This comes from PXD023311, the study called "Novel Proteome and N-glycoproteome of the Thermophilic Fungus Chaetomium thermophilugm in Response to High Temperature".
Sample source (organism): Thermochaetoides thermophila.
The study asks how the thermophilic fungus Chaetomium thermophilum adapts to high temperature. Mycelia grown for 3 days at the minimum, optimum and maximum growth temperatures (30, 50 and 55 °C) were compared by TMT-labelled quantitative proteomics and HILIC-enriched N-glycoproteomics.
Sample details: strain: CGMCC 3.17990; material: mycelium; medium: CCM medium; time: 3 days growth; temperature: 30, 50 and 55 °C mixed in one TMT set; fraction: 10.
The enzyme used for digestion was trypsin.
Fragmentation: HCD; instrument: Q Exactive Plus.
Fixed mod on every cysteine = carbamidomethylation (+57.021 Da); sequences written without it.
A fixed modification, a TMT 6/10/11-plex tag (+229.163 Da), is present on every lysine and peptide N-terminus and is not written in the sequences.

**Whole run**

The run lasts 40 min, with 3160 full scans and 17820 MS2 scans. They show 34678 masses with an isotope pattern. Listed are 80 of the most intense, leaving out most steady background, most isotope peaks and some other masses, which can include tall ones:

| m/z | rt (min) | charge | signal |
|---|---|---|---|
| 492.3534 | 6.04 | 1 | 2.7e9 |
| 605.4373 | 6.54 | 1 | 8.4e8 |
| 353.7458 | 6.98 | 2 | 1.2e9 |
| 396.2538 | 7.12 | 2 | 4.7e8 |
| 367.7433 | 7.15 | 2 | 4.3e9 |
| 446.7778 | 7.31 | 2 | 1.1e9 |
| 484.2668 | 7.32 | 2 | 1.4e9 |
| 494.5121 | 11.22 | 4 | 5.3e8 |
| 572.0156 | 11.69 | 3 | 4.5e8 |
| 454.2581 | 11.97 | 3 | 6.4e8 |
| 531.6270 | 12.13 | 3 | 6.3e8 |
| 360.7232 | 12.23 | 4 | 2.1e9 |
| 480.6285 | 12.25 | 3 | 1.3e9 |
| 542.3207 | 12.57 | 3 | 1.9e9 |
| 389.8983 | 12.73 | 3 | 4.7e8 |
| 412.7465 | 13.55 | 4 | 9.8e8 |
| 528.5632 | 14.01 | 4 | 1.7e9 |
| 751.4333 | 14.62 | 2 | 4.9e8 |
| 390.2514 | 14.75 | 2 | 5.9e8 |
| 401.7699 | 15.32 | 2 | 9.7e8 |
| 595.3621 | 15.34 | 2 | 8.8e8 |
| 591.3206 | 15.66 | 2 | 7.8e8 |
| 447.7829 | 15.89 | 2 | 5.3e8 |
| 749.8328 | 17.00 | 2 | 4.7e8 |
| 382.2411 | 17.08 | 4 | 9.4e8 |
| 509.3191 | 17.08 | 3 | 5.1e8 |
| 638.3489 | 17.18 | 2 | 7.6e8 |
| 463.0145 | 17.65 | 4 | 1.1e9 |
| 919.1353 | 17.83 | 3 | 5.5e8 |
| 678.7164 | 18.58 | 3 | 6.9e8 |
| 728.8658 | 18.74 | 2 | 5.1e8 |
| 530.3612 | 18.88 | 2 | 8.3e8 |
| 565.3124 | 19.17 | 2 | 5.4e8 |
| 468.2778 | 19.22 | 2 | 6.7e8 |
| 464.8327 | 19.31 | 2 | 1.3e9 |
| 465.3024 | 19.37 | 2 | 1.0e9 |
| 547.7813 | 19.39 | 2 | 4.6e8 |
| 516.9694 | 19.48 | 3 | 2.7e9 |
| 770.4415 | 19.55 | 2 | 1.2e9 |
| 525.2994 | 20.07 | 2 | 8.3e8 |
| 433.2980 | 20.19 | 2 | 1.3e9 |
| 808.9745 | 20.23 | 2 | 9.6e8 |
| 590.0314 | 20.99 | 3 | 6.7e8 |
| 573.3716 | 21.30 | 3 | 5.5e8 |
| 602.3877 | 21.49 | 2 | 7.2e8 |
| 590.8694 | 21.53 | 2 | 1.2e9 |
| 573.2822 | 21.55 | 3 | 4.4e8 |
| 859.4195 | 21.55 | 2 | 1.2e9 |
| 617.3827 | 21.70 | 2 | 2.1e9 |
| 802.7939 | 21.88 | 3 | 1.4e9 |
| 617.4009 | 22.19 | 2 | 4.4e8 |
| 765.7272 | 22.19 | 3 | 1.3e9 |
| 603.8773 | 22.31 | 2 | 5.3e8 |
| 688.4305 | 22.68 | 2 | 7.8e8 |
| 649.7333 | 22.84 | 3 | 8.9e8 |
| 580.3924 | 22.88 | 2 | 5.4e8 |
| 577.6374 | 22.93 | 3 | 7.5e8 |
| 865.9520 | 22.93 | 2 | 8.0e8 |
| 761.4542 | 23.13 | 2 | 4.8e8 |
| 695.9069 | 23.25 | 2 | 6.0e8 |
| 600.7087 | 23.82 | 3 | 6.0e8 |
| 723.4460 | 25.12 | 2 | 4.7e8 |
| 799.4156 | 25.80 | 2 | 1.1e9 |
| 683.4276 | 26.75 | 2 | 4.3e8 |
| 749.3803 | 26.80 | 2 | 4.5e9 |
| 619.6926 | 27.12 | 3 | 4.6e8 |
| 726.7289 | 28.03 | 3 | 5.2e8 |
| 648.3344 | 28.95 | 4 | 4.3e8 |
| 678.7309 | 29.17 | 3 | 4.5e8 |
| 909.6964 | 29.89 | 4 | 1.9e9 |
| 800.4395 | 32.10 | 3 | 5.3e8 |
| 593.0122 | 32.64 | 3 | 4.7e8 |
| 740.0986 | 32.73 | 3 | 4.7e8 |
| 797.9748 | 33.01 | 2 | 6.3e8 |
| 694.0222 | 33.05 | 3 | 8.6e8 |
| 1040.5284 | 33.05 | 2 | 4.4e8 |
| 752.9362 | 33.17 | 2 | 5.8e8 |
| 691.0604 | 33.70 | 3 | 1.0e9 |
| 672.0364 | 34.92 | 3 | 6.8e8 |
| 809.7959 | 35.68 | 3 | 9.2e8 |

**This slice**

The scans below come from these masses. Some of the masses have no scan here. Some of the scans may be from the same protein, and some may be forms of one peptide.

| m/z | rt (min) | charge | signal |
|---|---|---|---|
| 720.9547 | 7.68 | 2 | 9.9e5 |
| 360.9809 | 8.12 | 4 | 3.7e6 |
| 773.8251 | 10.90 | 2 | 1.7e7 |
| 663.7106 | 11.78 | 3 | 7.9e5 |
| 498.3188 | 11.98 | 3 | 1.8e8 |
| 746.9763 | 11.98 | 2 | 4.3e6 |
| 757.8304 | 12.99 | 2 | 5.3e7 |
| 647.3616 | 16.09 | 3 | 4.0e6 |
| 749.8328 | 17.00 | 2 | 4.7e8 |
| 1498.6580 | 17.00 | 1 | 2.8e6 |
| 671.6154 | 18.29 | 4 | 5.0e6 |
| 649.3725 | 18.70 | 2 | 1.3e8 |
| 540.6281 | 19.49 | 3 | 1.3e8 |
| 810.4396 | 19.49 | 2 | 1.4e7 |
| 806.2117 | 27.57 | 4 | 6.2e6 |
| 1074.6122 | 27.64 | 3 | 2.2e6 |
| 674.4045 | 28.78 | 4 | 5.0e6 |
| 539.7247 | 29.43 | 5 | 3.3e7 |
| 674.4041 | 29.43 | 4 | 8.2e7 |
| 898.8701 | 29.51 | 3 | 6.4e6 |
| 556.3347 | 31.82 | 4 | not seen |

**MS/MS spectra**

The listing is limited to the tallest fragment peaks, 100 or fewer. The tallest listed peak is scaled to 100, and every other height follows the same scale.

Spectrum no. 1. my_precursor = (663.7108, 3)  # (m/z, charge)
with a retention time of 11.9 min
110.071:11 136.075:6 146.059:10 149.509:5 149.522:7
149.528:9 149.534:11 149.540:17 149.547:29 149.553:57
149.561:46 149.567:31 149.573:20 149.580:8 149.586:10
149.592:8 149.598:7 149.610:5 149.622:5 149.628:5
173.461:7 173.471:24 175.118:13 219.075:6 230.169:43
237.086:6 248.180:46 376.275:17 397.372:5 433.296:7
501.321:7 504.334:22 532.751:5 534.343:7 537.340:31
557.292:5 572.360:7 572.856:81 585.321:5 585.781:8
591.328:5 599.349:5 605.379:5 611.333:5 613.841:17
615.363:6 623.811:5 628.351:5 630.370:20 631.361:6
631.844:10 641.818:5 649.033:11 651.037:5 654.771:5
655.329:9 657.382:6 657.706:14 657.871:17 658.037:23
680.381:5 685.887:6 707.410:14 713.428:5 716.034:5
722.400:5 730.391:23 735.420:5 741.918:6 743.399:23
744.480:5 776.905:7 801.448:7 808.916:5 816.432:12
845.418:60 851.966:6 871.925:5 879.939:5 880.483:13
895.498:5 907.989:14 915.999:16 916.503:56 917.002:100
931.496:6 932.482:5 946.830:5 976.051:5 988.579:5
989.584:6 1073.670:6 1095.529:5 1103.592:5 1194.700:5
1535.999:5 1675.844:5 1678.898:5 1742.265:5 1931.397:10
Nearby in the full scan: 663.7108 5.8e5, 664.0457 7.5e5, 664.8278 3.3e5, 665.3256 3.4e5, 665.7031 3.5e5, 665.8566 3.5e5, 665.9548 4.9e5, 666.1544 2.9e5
Rank 1: GTLNDDAPKDQK
P(correct): 99%
Protein: Mannosyl-oligosaccharide glucosidase (CTHT_0061620, G0SFD1, Chaetomium thermophilum)
What each peak is: y1 376.275 | y2 504.334 | y5 1073.670 | y5++ 537.340 | y6++ 572.856 | y7++ 630.370 | y10++ 801.448 | y11++ 851.966 | b3 501.321 | b4 615.363 | b5 730.391 | b6 845.418 | b9++ 685.887 | b10++ 743.399 | p-H2O+++ 657.706 | p-NH3+++ 658.037 | tag ion 230.169

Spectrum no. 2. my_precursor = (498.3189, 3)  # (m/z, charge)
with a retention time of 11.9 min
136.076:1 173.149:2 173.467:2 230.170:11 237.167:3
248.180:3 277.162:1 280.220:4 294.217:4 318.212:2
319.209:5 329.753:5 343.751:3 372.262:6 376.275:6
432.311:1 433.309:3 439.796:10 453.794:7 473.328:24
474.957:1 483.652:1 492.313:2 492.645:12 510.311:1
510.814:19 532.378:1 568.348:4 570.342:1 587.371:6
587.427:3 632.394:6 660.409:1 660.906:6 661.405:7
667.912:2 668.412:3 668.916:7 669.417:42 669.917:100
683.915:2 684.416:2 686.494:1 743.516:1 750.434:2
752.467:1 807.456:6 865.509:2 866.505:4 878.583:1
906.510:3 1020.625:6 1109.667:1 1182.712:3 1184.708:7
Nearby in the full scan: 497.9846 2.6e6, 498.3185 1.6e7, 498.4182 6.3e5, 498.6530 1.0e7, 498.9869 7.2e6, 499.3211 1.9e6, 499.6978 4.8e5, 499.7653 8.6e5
Rank 1: KVGYNPK
P(correct): 99%
Protein: Elongation factor 1-alpha (CTHT_0012210, G0S136, Chaetomium thermophilum)
What each peak is: y1 376.275 | y2 473.328 | y2++ 237.167 | y3 587.371 | y4 750.434 | y5 807.456 | b1 587.427 | b1++ 294.217 | b2 686.494 | b2++ 343.751 | b3 743.516 | b3++ 372.262 | b4++ 453.794 | b5 1020.625 | b5++ 510.814 | y3-NH3 570.342 | p-H2O+++ 492.313 | p-NH3+++ 492.645 | immonium Y 136.076 | tag ion 230.170

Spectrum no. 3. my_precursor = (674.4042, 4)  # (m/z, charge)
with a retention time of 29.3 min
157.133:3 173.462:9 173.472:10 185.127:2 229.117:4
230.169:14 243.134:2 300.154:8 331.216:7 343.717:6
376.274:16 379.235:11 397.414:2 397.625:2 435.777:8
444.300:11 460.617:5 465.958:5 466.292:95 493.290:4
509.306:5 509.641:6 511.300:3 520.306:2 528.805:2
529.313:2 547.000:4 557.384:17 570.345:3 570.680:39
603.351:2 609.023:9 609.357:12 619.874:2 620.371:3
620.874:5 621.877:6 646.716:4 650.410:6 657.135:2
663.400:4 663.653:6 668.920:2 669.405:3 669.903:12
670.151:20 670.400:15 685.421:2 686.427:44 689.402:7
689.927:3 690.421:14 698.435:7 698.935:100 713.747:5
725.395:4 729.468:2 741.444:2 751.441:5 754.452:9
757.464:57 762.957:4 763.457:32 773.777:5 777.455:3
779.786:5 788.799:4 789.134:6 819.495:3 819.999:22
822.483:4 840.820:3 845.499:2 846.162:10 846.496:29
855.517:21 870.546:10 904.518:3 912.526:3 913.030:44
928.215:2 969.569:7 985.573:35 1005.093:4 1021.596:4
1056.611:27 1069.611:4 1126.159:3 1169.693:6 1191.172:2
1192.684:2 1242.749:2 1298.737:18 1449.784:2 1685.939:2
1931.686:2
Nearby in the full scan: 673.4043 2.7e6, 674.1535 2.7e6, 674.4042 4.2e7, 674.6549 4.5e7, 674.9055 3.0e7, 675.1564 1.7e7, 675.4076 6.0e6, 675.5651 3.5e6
Rank 1: TLLEAIDAIEPPKRPTDK
P(correct): 99%
Protein: Elongation factor 1-alpha (CTHT_0012210, G0S136, Chaetomium thermophilum)
What each peak is: y1 376.274 | y4 689.402 | y5 845.499 | y7++ 650.410 | y8++ 698.935 | y8+++ 466.292 | y9++ 763.457 | y9+++ 509.306 | y10++ 819.999 | y10+++ 547.000 | y11++ 855.517 | y11+++ 570.680 | y12++ 913.030 | y12+++ 609.023 | y13++ 969.569 | y13+++ 646.716 | y14++ 1005.093 | y14+++ 670.400 | y15++ 1069.611 | y16++ 1126.159 | y17+++ 788.799 | b1 331.216 | b2 444.300 | b3 557.384 | b4 686.427 | b5 757.464 | b6 870.546 | b7 985.573 | b8 1056.611 | b9 1169.693 | b10 1298.737 | b14+++ 669.405 | b17+++ 773.777 | y8-H2O++ 689.927 | y8-NH3++ 690.421 | y9-H2O++ 754.452 | y12-NH3++ 904.518 | a5 729.468 | p-H2O++++ 669.903 | p-NH3++++ 670.151 | int. AI-CO 157.133 | int. AI 185.127 | int. ID 229.117 | int. LE 243.134 | int. AID 300.154 | tag ion 230.169 | y9+++ M+1 509.641 | y12+++ M+1 609.357 | y17+++ M+1 789.134

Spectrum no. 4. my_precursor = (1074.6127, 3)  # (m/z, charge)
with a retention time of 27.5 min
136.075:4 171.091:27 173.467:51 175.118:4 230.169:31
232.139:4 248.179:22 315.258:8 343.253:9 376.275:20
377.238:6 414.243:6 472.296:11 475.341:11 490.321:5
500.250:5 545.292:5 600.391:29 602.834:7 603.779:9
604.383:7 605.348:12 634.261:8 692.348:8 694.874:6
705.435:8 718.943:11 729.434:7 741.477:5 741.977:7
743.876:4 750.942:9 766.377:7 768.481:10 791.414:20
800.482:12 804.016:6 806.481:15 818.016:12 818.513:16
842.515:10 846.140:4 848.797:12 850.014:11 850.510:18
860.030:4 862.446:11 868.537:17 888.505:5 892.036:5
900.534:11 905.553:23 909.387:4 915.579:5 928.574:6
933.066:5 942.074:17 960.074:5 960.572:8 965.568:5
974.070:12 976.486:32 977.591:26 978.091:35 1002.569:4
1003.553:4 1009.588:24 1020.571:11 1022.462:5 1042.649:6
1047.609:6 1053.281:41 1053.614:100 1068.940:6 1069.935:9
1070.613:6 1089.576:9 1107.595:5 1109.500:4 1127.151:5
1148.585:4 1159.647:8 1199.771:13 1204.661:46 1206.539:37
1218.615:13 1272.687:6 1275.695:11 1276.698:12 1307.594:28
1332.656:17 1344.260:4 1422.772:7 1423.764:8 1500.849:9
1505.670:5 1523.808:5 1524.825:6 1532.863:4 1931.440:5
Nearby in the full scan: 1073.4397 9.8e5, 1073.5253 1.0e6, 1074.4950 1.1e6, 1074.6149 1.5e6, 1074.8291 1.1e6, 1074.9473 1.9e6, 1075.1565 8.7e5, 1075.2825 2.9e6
Rank 1: IETGVLKPGM(ox)VVTFAPSN(deam)VTTEVK
P(correct): 98%
Protein: Elongation factor 1-alpha (CTHT_0012210, G0S136, Chaetomium thermophilum)
What each peak is: y1 376.275 | y2 475.341 | y3 604.383 | y4 705.435 | y5 806.481 | y6 905.553 | y7 1020.571 | y8 1107.595 | y9 1204.661 | y9++ 602.834 | y10 1275.695 | y11 1422.772 | y12 1523.808 | b1 343.253 | b2 472.296 | b5 729.434 | b6 842.515 | b7 1199.771 | b7++ 600.391 | b10++ 750.942 | b11++ 800.482 | b12++ 850.014 | b13++ 900.534 | b14++ 974.070 | b15++ 1009.588 | b23++ 1423.764 | y7-H2O 1002.569 | y7-NH3 1003.553 | b13-NH3++ 892.036 | b14-NH3++ 965.568 | a1 315.258 | p-CH4SO+++ 1053.281 | p-NH3+++ 1068.940 | int. PGM(ox)VV 500.250 | tag ion 230.169 | b12++ M+1 850.510 | p-CH4SO+++ M+1 1053.614 | y10 M+1 1276.698

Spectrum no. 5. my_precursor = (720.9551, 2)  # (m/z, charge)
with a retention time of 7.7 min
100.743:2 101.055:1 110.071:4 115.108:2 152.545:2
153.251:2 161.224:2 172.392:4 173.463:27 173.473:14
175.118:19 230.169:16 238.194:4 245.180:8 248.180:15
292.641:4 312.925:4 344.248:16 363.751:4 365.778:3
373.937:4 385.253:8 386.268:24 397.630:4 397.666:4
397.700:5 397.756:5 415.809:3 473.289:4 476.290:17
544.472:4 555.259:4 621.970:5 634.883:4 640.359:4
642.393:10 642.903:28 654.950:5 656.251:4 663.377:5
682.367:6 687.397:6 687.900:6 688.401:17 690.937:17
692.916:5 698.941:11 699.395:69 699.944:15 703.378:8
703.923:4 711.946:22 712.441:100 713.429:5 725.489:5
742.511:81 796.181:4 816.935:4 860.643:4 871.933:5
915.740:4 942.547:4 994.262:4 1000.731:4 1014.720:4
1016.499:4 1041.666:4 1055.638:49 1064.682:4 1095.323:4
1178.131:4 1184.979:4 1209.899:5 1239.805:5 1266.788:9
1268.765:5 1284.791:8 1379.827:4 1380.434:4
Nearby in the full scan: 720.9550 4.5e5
Rank 1: RPTDKPLR
P(correct): 75%
Protein: Elongation factor 1-alpha (CTHT_0012210, G0S136, Chaetomium thermophilum), if the peptide is right
What each peak is: y1 175.118 | y3 385.253 | y4 742.511 | y7 1055.638 | b1 386.268 | b4 699.395 | b7 1266.788 | y4-NH3 725.489 | b4-NH3 682.367 | p-H2O++ 711.946 | p-NH3++ 712.441 | int. DK 473.289 | tag ion 230.169

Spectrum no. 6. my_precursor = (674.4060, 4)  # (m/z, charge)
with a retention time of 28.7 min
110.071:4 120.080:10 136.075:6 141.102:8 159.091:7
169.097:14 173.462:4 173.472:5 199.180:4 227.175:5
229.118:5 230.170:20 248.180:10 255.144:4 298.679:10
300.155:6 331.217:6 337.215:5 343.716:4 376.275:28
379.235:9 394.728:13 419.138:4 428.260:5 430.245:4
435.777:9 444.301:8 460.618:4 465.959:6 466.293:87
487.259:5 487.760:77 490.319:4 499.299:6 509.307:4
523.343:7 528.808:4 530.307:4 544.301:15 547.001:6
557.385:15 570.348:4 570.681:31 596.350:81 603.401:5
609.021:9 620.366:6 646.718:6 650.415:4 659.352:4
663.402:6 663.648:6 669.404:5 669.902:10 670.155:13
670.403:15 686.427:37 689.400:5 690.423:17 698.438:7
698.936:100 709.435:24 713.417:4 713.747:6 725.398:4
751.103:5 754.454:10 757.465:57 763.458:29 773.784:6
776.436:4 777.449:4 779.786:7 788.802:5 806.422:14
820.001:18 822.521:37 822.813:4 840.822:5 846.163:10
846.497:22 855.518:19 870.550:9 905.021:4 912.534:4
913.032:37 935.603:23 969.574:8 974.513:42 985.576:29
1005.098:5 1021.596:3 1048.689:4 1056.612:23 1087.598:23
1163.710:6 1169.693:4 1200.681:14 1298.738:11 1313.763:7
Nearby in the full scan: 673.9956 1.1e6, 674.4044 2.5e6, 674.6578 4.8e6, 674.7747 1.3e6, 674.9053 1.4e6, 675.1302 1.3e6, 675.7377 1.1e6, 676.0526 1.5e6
The same precursor as scan 3. Recurring here: that scan's y11+++, y12++, y12+++, y13++, y13+++, y14++, y14+++ and y17+++.
Rank 1: TLLEAIDAIEPPKRPTDK
P(correct): 99%
Protein: Elongation factor 1-alpha (CTHT_0012210, G0S136, Chaetomium thermophilum)
What each peak is: y1 376.275 | y4 689.400 | y7++ 650.415 | y8++ 698.936 | y8+++ 466.293 | y9++ 763.458 | y9+++ 509.307 | y10++ 820.001 | y10+++ 547.001 | y11++ 855.518 | y11+++ 570.681 | y12++ 913.032 | y12+++ 609.021 | y13++ 969.574 | y13+++ 646.718 | y14++ 1005.098 | y14+++ 670.403 | y15+++ 713.417 | y16+++ 751.103 | y17+++ 788.802 | b1 331.217 | b2 444.301 | b3 557.385 | b4 686.427 | b5 757.465 | b6 870.550 | b7 985.576 | b8 1056.612 | b9 1169.693 | b10 1298.738 | b14+++ 669.404 | b17+++ 773.784 | y8-NH3++ 690.423 | y9-H2O++ 754.454 | p-H2O++++ 669.902 | int. LL-CO 199.180 | int. LL 227.175 | int. ID 229.118 | int. AID 300.155 | tag ion 230.170 | p-H2O++++ M+1 670.155 | y15+++ M+1 713.747

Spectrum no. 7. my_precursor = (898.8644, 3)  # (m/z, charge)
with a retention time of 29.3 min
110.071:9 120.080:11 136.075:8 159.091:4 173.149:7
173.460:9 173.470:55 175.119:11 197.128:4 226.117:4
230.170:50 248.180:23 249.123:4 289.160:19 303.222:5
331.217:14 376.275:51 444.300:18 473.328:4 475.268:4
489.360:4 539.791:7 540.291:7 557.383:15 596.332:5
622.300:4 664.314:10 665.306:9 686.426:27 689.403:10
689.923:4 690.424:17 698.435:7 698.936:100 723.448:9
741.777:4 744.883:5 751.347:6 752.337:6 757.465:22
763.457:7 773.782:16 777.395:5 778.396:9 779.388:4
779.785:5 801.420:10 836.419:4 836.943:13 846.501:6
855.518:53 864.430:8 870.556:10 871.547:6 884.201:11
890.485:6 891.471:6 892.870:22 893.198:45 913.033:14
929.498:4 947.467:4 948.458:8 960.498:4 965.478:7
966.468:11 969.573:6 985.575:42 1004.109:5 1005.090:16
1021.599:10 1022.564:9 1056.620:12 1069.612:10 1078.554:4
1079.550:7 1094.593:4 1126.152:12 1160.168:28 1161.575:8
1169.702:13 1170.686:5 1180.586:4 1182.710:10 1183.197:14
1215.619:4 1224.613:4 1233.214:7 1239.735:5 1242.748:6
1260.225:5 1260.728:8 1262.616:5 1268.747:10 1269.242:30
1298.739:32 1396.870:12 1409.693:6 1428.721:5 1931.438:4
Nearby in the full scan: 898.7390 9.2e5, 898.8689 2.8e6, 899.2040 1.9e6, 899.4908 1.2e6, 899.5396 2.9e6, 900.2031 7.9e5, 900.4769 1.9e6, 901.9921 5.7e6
Same neutral mass as scan 3, at another charge and at about the same time. Shared peaks include scan 3's y8++, y9++, y11++, y12++, y13++, y14++, y15++ and y16++.
Rank 1: TLLEAIDAIEPPKRPTDK
P(correct): 90%
Protein: Elongation factor 1-alpha (CTHT_0012210, G0S136, Chaetomium thermophilum)
What each peak is: y1 376.275 | y4 689.403 | y8 1396.870 | y8++ 698.936 | y9++ 763.457 | y11++ 855.518 | y12++ 913.033 | y13++ 969.573 | y14++ 1005.090 | y15++ 1069.612 | y16++ 1126.152 | b1 331.217 | b2 444.300 | b3 557.383 | b4 686.426 | b5 757.465 | b6 870.556 | b7 985.575 | b8 1056.620 | b9 1169.702 | b10 1298.739 | b17++ 1160.168 | y8-NH3++ 690.424 | a1 303.222 | p-H2O+++ 892.870 | p-NH3+++ 893.198 | tag ion 230.170

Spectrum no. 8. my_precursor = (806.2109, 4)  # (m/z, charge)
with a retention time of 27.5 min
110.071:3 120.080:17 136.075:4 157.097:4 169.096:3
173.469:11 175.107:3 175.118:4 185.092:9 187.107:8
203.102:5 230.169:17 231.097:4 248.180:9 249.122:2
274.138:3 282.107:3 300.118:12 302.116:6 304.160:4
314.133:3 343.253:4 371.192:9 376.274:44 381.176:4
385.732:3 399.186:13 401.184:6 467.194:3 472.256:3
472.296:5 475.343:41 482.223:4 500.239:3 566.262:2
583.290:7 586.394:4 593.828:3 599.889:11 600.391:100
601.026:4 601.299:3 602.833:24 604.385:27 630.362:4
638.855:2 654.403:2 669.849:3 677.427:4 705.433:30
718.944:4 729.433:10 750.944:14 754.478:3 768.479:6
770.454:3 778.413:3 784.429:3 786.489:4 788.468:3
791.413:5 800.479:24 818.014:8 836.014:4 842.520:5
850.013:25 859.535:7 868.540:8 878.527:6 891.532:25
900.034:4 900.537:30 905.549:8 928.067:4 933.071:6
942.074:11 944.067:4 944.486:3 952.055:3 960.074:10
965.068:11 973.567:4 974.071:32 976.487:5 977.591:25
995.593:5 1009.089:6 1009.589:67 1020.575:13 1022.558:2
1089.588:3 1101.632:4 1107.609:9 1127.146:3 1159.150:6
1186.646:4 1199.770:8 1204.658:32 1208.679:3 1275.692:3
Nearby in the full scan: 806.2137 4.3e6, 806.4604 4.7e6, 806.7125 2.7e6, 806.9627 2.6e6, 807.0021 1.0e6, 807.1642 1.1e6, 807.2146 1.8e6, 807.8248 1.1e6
Same neutral mass as scan 4, at another charge and at about the same time. The peaks in common include scan 4's y3, y4, y6, y7, y8, y9, y9++ and y10.
Rank 1: IETGVLKPGM(ox)VVTFAPSN(deam)VTTEVK
P(correct): 99%
Protein: Elongation factor 1-alpha (CTHT_0012210, G0S136, Chaetomium thermophilum)
What each peak is: y1 376.274 | y2 475.343 | y3 604.385 | y4 705.433 | y6 905.549 | y7 1020.575 | y8 1107.609 | y9 1204.658 | y9++ 602.833 | y10 1275.692 | b1 343.253 | b2 472.296 | b4 630.362 | b5 729.433 | b6 842.520 | b7 1199.770 | b7++ 600.391 | b9++ 677.427 | b10++ 750.944 | b11++ 800.479 | b12++ 850.013 | b13++ 900.537 | b14++ 974.071 | b15++ 1009.589 | b17++ 1101.632 | b18++ 1159.150 | b19++ 1208.679 | y5-H2O 788.468 | y8-H2O 1089.588 | y9-H2O 1186.646 | y9-H2O++ 593.828 | b13-H2O++ 891.532 | b14-H2O++ 965.068 | int. GV 157.097 | int. AP 169.096 | int. TT-CO 175.107 | int. PS 185.092 | int. TT 203.102 | int. ET 231.097 | int. TF 249.122 | int. PSN(deam)-H2O 282.107 | int. PSN(deam) 300.118 | int. PGM(ox) 302.116 | int. PSN(deam)V 399.186 | int. PGM(ox)V 401.184 | int. PGM(ox)VVT 601.299 | immonium F 120.080 | tag ion 230.169

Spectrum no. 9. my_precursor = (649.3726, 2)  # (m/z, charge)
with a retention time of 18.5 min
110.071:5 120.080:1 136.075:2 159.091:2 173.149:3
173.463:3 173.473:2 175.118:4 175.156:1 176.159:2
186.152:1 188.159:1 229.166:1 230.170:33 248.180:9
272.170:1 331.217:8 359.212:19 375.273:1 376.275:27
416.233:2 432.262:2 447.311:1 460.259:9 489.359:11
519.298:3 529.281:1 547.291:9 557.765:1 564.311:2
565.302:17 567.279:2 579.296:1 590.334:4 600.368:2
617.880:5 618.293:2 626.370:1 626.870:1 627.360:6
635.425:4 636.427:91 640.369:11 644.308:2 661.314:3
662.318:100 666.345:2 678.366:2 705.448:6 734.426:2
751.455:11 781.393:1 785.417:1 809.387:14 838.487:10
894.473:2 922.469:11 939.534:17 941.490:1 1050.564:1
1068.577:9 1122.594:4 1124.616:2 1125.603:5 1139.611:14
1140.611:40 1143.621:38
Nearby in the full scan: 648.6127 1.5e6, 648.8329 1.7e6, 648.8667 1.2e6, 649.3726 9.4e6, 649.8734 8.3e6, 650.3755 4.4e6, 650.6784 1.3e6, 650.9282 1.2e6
Rank 1: ETSN(deam)FIK
P(correct): 99%
Protein: Elongation factor 1-alpha (CTHT_0012210, G0S136, Chaetomium thermophilum)
What each peak is: y1 376.275 | y2 489.359 | y3 636.427 | y4 751.455 | y5 838.487 | y6 939.534 | b1 359.212 | b2 460.259 | b3 547.291 | b4 662.318 | b5 809.387 | b6 922.469 | y4-NH3 734.426 | b3-H2O 529.281 | b4-H2O 644.308 | a1 331.217 | a2 432.262 | a3 519.298 | a5 781.393 | a6 894.473 | p-H2O++ 640.369 | immonium F 120.080 | tag ion 230.170

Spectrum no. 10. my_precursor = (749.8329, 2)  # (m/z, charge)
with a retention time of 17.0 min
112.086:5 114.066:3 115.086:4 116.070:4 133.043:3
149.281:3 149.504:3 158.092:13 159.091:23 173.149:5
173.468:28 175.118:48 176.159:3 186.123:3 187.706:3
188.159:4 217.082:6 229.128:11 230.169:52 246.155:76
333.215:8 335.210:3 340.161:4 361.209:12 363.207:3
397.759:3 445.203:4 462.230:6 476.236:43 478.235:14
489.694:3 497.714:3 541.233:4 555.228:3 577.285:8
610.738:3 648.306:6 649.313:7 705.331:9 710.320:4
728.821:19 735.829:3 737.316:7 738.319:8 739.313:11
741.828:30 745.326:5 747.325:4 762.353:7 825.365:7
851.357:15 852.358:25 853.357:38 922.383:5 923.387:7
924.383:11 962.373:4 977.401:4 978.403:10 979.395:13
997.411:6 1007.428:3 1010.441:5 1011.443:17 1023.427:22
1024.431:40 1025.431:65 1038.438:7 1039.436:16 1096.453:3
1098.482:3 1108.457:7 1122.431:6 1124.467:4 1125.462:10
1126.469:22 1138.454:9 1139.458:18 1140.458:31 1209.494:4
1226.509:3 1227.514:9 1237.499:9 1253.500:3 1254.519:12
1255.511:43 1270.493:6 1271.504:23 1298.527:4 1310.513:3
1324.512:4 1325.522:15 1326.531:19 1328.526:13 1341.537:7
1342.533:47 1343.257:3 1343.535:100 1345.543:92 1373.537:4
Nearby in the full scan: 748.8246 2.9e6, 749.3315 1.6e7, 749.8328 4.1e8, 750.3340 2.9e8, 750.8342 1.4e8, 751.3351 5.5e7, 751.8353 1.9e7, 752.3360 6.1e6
Rank 1: MDTCNWSEAR
P(correct): 99%
Protein: Elongation factor 1-alpha (CTHT_0012210, G0S136, Chaetomium thermophilum)
What each peak is: y1 175.118 | y2 246.155 | y4 462.230 | y5 648.306 | y6 762.353 | y7 922.383 | y8 1023.427 | y9 1138.454 | b1 361.209 | b2 476.236 | b3 577.285 | b4 737.316 | b5 851.357 | b7 1124.467 | b8 1253.500 | y1-NH3 158.092 | y2-NH3 229.128 | y4-NH3 445.203 | y6-NH3 745.326 | a1 333.215 | immonium R-NH3 112.086 | immonium C(cam) 133.043 | immonium W 159.091 | tag ion 230.169

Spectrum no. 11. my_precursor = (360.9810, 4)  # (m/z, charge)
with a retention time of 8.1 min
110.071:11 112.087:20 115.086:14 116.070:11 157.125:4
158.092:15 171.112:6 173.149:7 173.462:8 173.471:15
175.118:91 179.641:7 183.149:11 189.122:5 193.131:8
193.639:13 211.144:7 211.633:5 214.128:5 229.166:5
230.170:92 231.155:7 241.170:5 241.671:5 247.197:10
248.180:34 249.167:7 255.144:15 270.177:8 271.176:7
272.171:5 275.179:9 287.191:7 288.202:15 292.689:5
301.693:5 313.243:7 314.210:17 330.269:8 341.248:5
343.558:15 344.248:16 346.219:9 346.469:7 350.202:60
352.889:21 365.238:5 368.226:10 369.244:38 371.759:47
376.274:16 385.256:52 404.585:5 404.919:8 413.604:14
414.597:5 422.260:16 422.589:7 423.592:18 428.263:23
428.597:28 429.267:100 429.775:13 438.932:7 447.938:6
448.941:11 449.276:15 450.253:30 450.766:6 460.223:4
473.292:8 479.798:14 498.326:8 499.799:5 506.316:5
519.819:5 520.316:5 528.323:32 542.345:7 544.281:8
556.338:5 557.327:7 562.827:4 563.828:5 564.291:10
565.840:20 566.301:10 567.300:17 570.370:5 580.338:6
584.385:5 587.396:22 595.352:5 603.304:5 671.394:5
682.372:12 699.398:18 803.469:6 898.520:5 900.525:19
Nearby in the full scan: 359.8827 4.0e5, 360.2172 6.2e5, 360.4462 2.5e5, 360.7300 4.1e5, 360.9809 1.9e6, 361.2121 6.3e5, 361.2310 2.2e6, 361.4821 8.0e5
Rank 1: RPTDKPLR
P(correct): 99%
Protein: Elongation factor 1-alpha (CTHT_0012210, G0S136, Chaetomium thermophilum)
What each peak is: y1 175.118 | y2 288.202 | y3 385.256 | y3++ 193.131 | y4++ 371.759 | y6++ 479.798 | y7++ 528.323 | b1++ 193.639 | b3++ 292.689 | b4 699.398 | b4++ 350.202 | b5+++ 352.889 | y1-NH3 158.092 | y2-NH3 271.176 | y3-NH3 368.226 | b4-NH3 682.372 | b5-NH3++ 520.316 | int. PTDK 671.394 | immonium R-NH3 112.087 | tag ion 230.170

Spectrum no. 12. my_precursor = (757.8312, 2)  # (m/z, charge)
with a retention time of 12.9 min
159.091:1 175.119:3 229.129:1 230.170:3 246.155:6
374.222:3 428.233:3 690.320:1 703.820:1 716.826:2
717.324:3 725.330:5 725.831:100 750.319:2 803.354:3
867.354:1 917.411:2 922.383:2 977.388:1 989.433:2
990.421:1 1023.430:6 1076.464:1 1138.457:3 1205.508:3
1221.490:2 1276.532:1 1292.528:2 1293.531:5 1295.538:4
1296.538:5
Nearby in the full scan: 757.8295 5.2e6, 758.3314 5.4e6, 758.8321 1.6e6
Relative to scan 10, this peptide measures about 16.00 Da heavier. The peaks in common include scan 10's y1, y2, y7, y8 and y9. Moved by the same mass: scan 10's b5 to 867.354.
Rank 1: M(ox)DTCNWSEAR
P(correct): 90%
Protein: Elongation factor 1-alpha (CTHT_0012210, G0S136, Chaetomium thermophilum)
What each peak is: y1 175.119 | y2 246.155 | y7 922.383 | y8 1023.430 | y9 1138.457 | b5 867.354 | y2-NH3 229.129 | b2-CH4SO 428.233 | b5-CH4SO 803.354 | b6-CH4SO 989.433 | b7-CH4SO 1076.464 | b8-CH4SO 1205.508 | p-CH4SO++ 725.831 | immonium W 159.091 | tag ion 230.170

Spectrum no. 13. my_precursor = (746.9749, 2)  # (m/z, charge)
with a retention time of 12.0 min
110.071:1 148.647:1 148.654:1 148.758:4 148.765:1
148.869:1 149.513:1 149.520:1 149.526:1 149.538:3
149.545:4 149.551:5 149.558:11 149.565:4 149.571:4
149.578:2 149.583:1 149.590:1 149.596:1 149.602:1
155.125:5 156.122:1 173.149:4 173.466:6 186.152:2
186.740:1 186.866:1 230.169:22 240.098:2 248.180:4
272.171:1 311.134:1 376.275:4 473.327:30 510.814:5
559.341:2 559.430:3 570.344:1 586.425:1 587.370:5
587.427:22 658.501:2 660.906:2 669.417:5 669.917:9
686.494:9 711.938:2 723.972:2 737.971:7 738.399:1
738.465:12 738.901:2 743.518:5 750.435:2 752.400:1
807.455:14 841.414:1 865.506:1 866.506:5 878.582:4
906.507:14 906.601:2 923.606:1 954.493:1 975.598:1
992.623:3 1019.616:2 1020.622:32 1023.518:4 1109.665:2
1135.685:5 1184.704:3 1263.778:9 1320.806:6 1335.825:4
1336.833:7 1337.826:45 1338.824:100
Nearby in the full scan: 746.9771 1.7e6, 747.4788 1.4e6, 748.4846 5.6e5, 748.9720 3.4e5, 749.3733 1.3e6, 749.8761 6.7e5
The same neutral mass as scan 2, in a different charge state and at about the same time. Recurring here: that scan's b3, b5, b5++, y1, y2, y3, y4 and y5.
Rank 1: KVGYNPK
P(correct): 99%
Protein: Elongation factor 1-alpha (CTHT_0012210, G0S136, Chaetomium thermophilum)
What each peak is: y1 376.275 | y2 473.327 | y3 587.370 | y4 750.435 | y5 807.455 | b1 587.427 | b2 686.494 | b3 743.518 | b5 1020.622 | b5++ 510.814 | b6++ 559.341 | y3-NH3 570.344 | a1 559.430 | a2 658.501 | a5 992.623 | p-H2O++ 737.971 | p-NH3++ 738.465 | tag ion 230.169

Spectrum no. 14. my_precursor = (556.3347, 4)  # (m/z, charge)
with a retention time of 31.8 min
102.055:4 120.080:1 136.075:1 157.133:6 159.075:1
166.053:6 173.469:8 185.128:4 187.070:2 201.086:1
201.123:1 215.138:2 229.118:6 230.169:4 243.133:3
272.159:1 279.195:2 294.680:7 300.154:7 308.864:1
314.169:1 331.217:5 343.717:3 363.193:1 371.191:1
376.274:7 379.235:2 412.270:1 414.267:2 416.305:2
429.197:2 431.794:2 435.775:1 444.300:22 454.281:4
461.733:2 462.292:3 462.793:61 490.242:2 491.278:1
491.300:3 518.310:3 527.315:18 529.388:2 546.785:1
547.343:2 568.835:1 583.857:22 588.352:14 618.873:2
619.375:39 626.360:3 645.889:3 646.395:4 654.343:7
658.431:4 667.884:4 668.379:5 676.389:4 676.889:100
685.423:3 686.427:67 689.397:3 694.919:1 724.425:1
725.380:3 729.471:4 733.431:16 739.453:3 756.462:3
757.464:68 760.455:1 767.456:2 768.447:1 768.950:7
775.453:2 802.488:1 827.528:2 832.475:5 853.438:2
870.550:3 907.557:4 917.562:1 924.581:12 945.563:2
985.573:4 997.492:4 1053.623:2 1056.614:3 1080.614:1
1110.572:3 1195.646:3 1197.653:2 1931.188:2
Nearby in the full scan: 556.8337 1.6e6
Relative to scan 7, the neutral mass is about 472.26 Da lighter. Shared peaks include scan 7's b1, b2, b4, b5, b6, b7 and b8. Shifted by that mass, divided by the ion's charge: scan 7's y8++ to 462.793 (y6++ here), y9++ to 527.315 (y7++ here), y11++ to 619.375 (y9++ here), y12++ to 676.889 (y10++ here), y13++ to 733.431 (y11++ here).
Rank 1: TLLEAIDAIEPPKRPT
P(correct): 99%
Protein: Elongation factor 1-alpha (CTHT_0012210, G0S136, Chaetomium thermophilum)
What each peak is: y5 827.528 | y5++ 414.267 | y6 924.581 | y6++ 462.793 | y6+++ 308.864 | y7 1053.623 | y7++ 527.315 | y8++ 583.857 | y9++ 619.375 | y10++ 676.889 | y11++ 733.431 | y12++ 768.950 | b1 331.217 | b2 444.300 | b4 686.427 | b5 757.464 | b6 870.550 | b7 985.573 | b8 1056.614 | y1-H2O 102.055 | y6-NH3 907.557 | y6-NH3++ 454.281 | y7-H2O++ 518.310 | y10-H2O++ 667.884 | y10-NH3++ 668.379 | y11-H2O++ 724.425 | b5-H2O 739.453 | a2 416.305 | a3 529.388 | a4 658.431 | a5 729.471 | int. AI-CO 157.133 | int. DA-CO 159.075 | int. AI 185.128 | int. DA 187.070 | int. EA 201.086 | int. ID-CO 201.123 | int. LE-CO 215.138 | int. ID 229.118 | int. LE 243.133 | int. AID 300.154 | int. LEA 314.169 | int. AIDA 371.191 | int. EAID 429.197 | tag ion 230.169

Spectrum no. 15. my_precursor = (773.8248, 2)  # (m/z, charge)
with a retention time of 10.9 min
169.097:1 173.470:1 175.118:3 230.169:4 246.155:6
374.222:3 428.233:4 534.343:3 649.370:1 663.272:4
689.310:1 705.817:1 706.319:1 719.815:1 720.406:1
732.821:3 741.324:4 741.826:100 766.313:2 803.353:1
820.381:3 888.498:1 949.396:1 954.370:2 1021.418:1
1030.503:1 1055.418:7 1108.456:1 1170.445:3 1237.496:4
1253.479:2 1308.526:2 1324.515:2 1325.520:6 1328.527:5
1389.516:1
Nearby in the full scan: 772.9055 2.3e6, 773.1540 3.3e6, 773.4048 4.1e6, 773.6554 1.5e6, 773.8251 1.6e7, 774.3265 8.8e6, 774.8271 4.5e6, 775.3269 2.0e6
Rank 1: M(ox)DTCNW(diox)SEAR
P(correct): 40%
Protein: Elongation factor 1-alpha (CTHT_0012210, G0S136, Chaetomium thermophilum), if the peptide is right
What each peak is: y1 175.118 | y2 246.155 | y7 954.370 | y8 1055.418 | y9 1170.445 | y5-NH3 663.272 | b2-CH4SO 428.233 | b4-CH4SO 689.310 | b5-CH4SO 803.353 | b6-CH4SO 1021.418 | b7-CH4SO 1108.456 | b8-CH4SO 1237.496 | b9-CH4SO 1308.526 | p-CH4SO++ 741.826 | tag ion 230.169

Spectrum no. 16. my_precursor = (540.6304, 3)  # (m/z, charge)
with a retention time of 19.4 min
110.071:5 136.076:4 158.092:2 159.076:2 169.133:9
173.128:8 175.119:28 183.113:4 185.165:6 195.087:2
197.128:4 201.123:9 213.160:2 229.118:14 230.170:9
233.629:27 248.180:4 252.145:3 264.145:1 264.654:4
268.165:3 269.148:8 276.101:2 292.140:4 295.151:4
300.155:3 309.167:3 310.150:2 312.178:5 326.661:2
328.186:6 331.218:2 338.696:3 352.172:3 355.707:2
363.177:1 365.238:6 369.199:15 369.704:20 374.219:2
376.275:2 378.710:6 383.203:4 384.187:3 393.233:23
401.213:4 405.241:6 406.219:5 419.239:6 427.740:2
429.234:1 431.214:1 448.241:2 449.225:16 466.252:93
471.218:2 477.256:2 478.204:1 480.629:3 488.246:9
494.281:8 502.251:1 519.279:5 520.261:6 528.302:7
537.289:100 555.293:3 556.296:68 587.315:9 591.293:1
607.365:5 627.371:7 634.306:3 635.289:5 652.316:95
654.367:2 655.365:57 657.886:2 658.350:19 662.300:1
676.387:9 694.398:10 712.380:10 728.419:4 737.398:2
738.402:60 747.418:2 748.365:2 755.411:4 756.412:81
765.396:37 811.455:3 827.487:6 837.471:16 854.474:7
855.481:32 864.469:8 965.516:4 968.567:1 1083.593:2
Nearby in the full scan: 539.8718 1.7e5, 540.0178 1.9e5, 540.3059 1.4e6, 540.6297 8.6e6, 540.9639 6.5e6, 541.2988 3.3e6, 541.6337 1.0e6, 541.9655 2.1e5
Rank 1: YYVTVIDAPGHR
P(correct): 99%
Protein: Elongation factor 1-alpha (CTHT_0012210, G0S136, Chaetomium thermophilum)
What each peak is: y1 175.119 | y2 312.178 | y3 369.199 | y4 466.252 | y4++ 233.629 | y5 537.289 | y5++ 269.148 | y6 652.316 | y6++ 326.661 | y7 765.396 | y7++ 383.203 | y8 864.469 | y9 965.516 | b1 393.233 | b2 556.296 | b3 655.365 | b4 756.412 | b5 855.481 | b6 968.567 | b7 1083.593 | y1-NH3 158.092 | y2-NH3 295.151 | y3-NH3 352.172 | y4-H2O 448.241 | y4-NH3 449.225 | y5-NH3 520.261 | y6-H2O 634.306 | y6-NH3 635.289 | y7-NH3 748.365 | b4-H2O 738.402 | b5-H2O 837.471 | a1 365.238 | a2 528.302 | a3 627.371 | a4 728.419 | a5 827.487 | int. VT-CO 173.128 | int. VT-H2O 183.113 | int. VI-CO 185.165 | int. GH 195.087 | int. VT 201.123 | int. VI 213.160 | int. ID 229.118 | int. PGH 292.140 | int. IDA 300.155 | int. VID 328.186 | int. APGH 363.177 | int. TVID 429.234 | immonium H 110.071 | immonium Y 136.076 | tag ion 230.170
Probably co-isolated: TYISAPVAVSPER, charge 3, m/z 540.30; its peaks: y3 401.213 | y4 488.246 | b2 494.281 | y5 587.315 | b3 607.365 | y6 658.350 | b4 694.398 | y8 854.474

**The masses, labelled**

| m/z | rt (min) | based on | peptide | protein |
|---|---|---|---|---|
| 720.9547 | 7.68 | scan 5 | RPTDKPLR (uncertain) | Elongation factor 1-alpha (G0S136), if the peptide is right |
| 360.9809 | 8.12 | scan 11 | RPTDKPLR | Elongation factor 1-alpha (G0S136) |
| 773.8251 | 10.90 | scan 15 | M(ox)DTCNW(diox)SEAR (only a guess) | Elongation factor 1-alpha (G0S136), if the peptide is right |
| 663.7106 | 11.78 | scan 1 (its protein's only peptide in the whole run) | GTLNDDAPKDQK | Mannosyl-oligosaccharide glucosidase (G0SFD1) (rests on one peptide) |
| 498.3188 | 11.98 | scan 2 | KVGYNPK | Elongation factor 1-alpha (G0S136) |
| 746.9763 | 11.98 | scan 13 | KVGYNPK | Elongation factor 1-alpha (G0S136) |
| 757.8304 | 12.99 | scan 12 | M(ox)DTCNWSEAR | Elongation factor 1-alpha (G0S136) |
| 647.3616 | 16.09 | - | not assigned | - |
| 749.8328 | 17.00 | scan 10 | MDTCNWSEAR | Elongation factor 1-alpha (G0S136) |
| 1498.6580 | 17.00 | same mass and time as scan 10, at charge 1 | MDTCNWSEAR | Elongation factor 1-alpha (G0S136) |
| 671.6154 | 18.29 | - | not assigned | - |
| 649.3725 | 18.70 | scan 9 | ETSN(deam)FIK | Elongation factor 1-alpha (G0S136) |
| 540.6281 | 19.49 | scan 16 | YYVTVIDAPGHR | Elongation factor 1-alpha (G0S136) |
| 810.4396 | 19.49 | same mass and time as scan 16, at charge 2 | YYVTVIDAPGHR | Elongation factor 1-alpha (G0S136) |
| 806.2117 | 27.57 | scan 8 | IETGVLKPGM(ox)VVTFAPSN(deam)VTTEVK | Elongation factor 1-alpha (G0S136) |
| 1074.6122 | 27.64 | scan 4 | IETGVLKPGM(ox)VVTFAPSN(deam)VTTEVK | Elongation factor 1-alpha (G0S136) |
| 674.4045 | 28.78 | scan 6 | TLLEAIDAIEPPKRPTDK | Elongation factor 1-alpha (G0S136) |
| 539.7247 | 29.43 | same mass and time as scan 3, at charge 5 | TLLEAIDAIEPPKRPTDK | Elongation factor 1-alpha (G0S136) |
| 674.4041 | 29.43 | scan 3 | TLLEAIDAIEPPKRPTDK | Elongation factor 1-alpha (G0S136) |
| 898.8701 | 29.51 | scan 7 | TLLEAIDAIEPPKRPTDK | Elongation factor 1-alpha (G0S136) |
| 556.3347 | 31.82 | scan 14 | TLLEAIDAIEPPKRPT | Elongation factor 1-alpha (G0S136) |

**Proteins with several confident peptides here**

- Scans 2, 3, 4, 6, 7, 8, 9, 10, 11, 12, 13, 14 and 16: 8 peptides of Elongation factor 1-alpha (CTHT_0012210, G0S136, Chaetomium thermophilum). These scans cover residues 86-97, 156-165, 172-185, 226-246 and 266-289 of its 460 residues. Scans 5 and 15 may belong here too.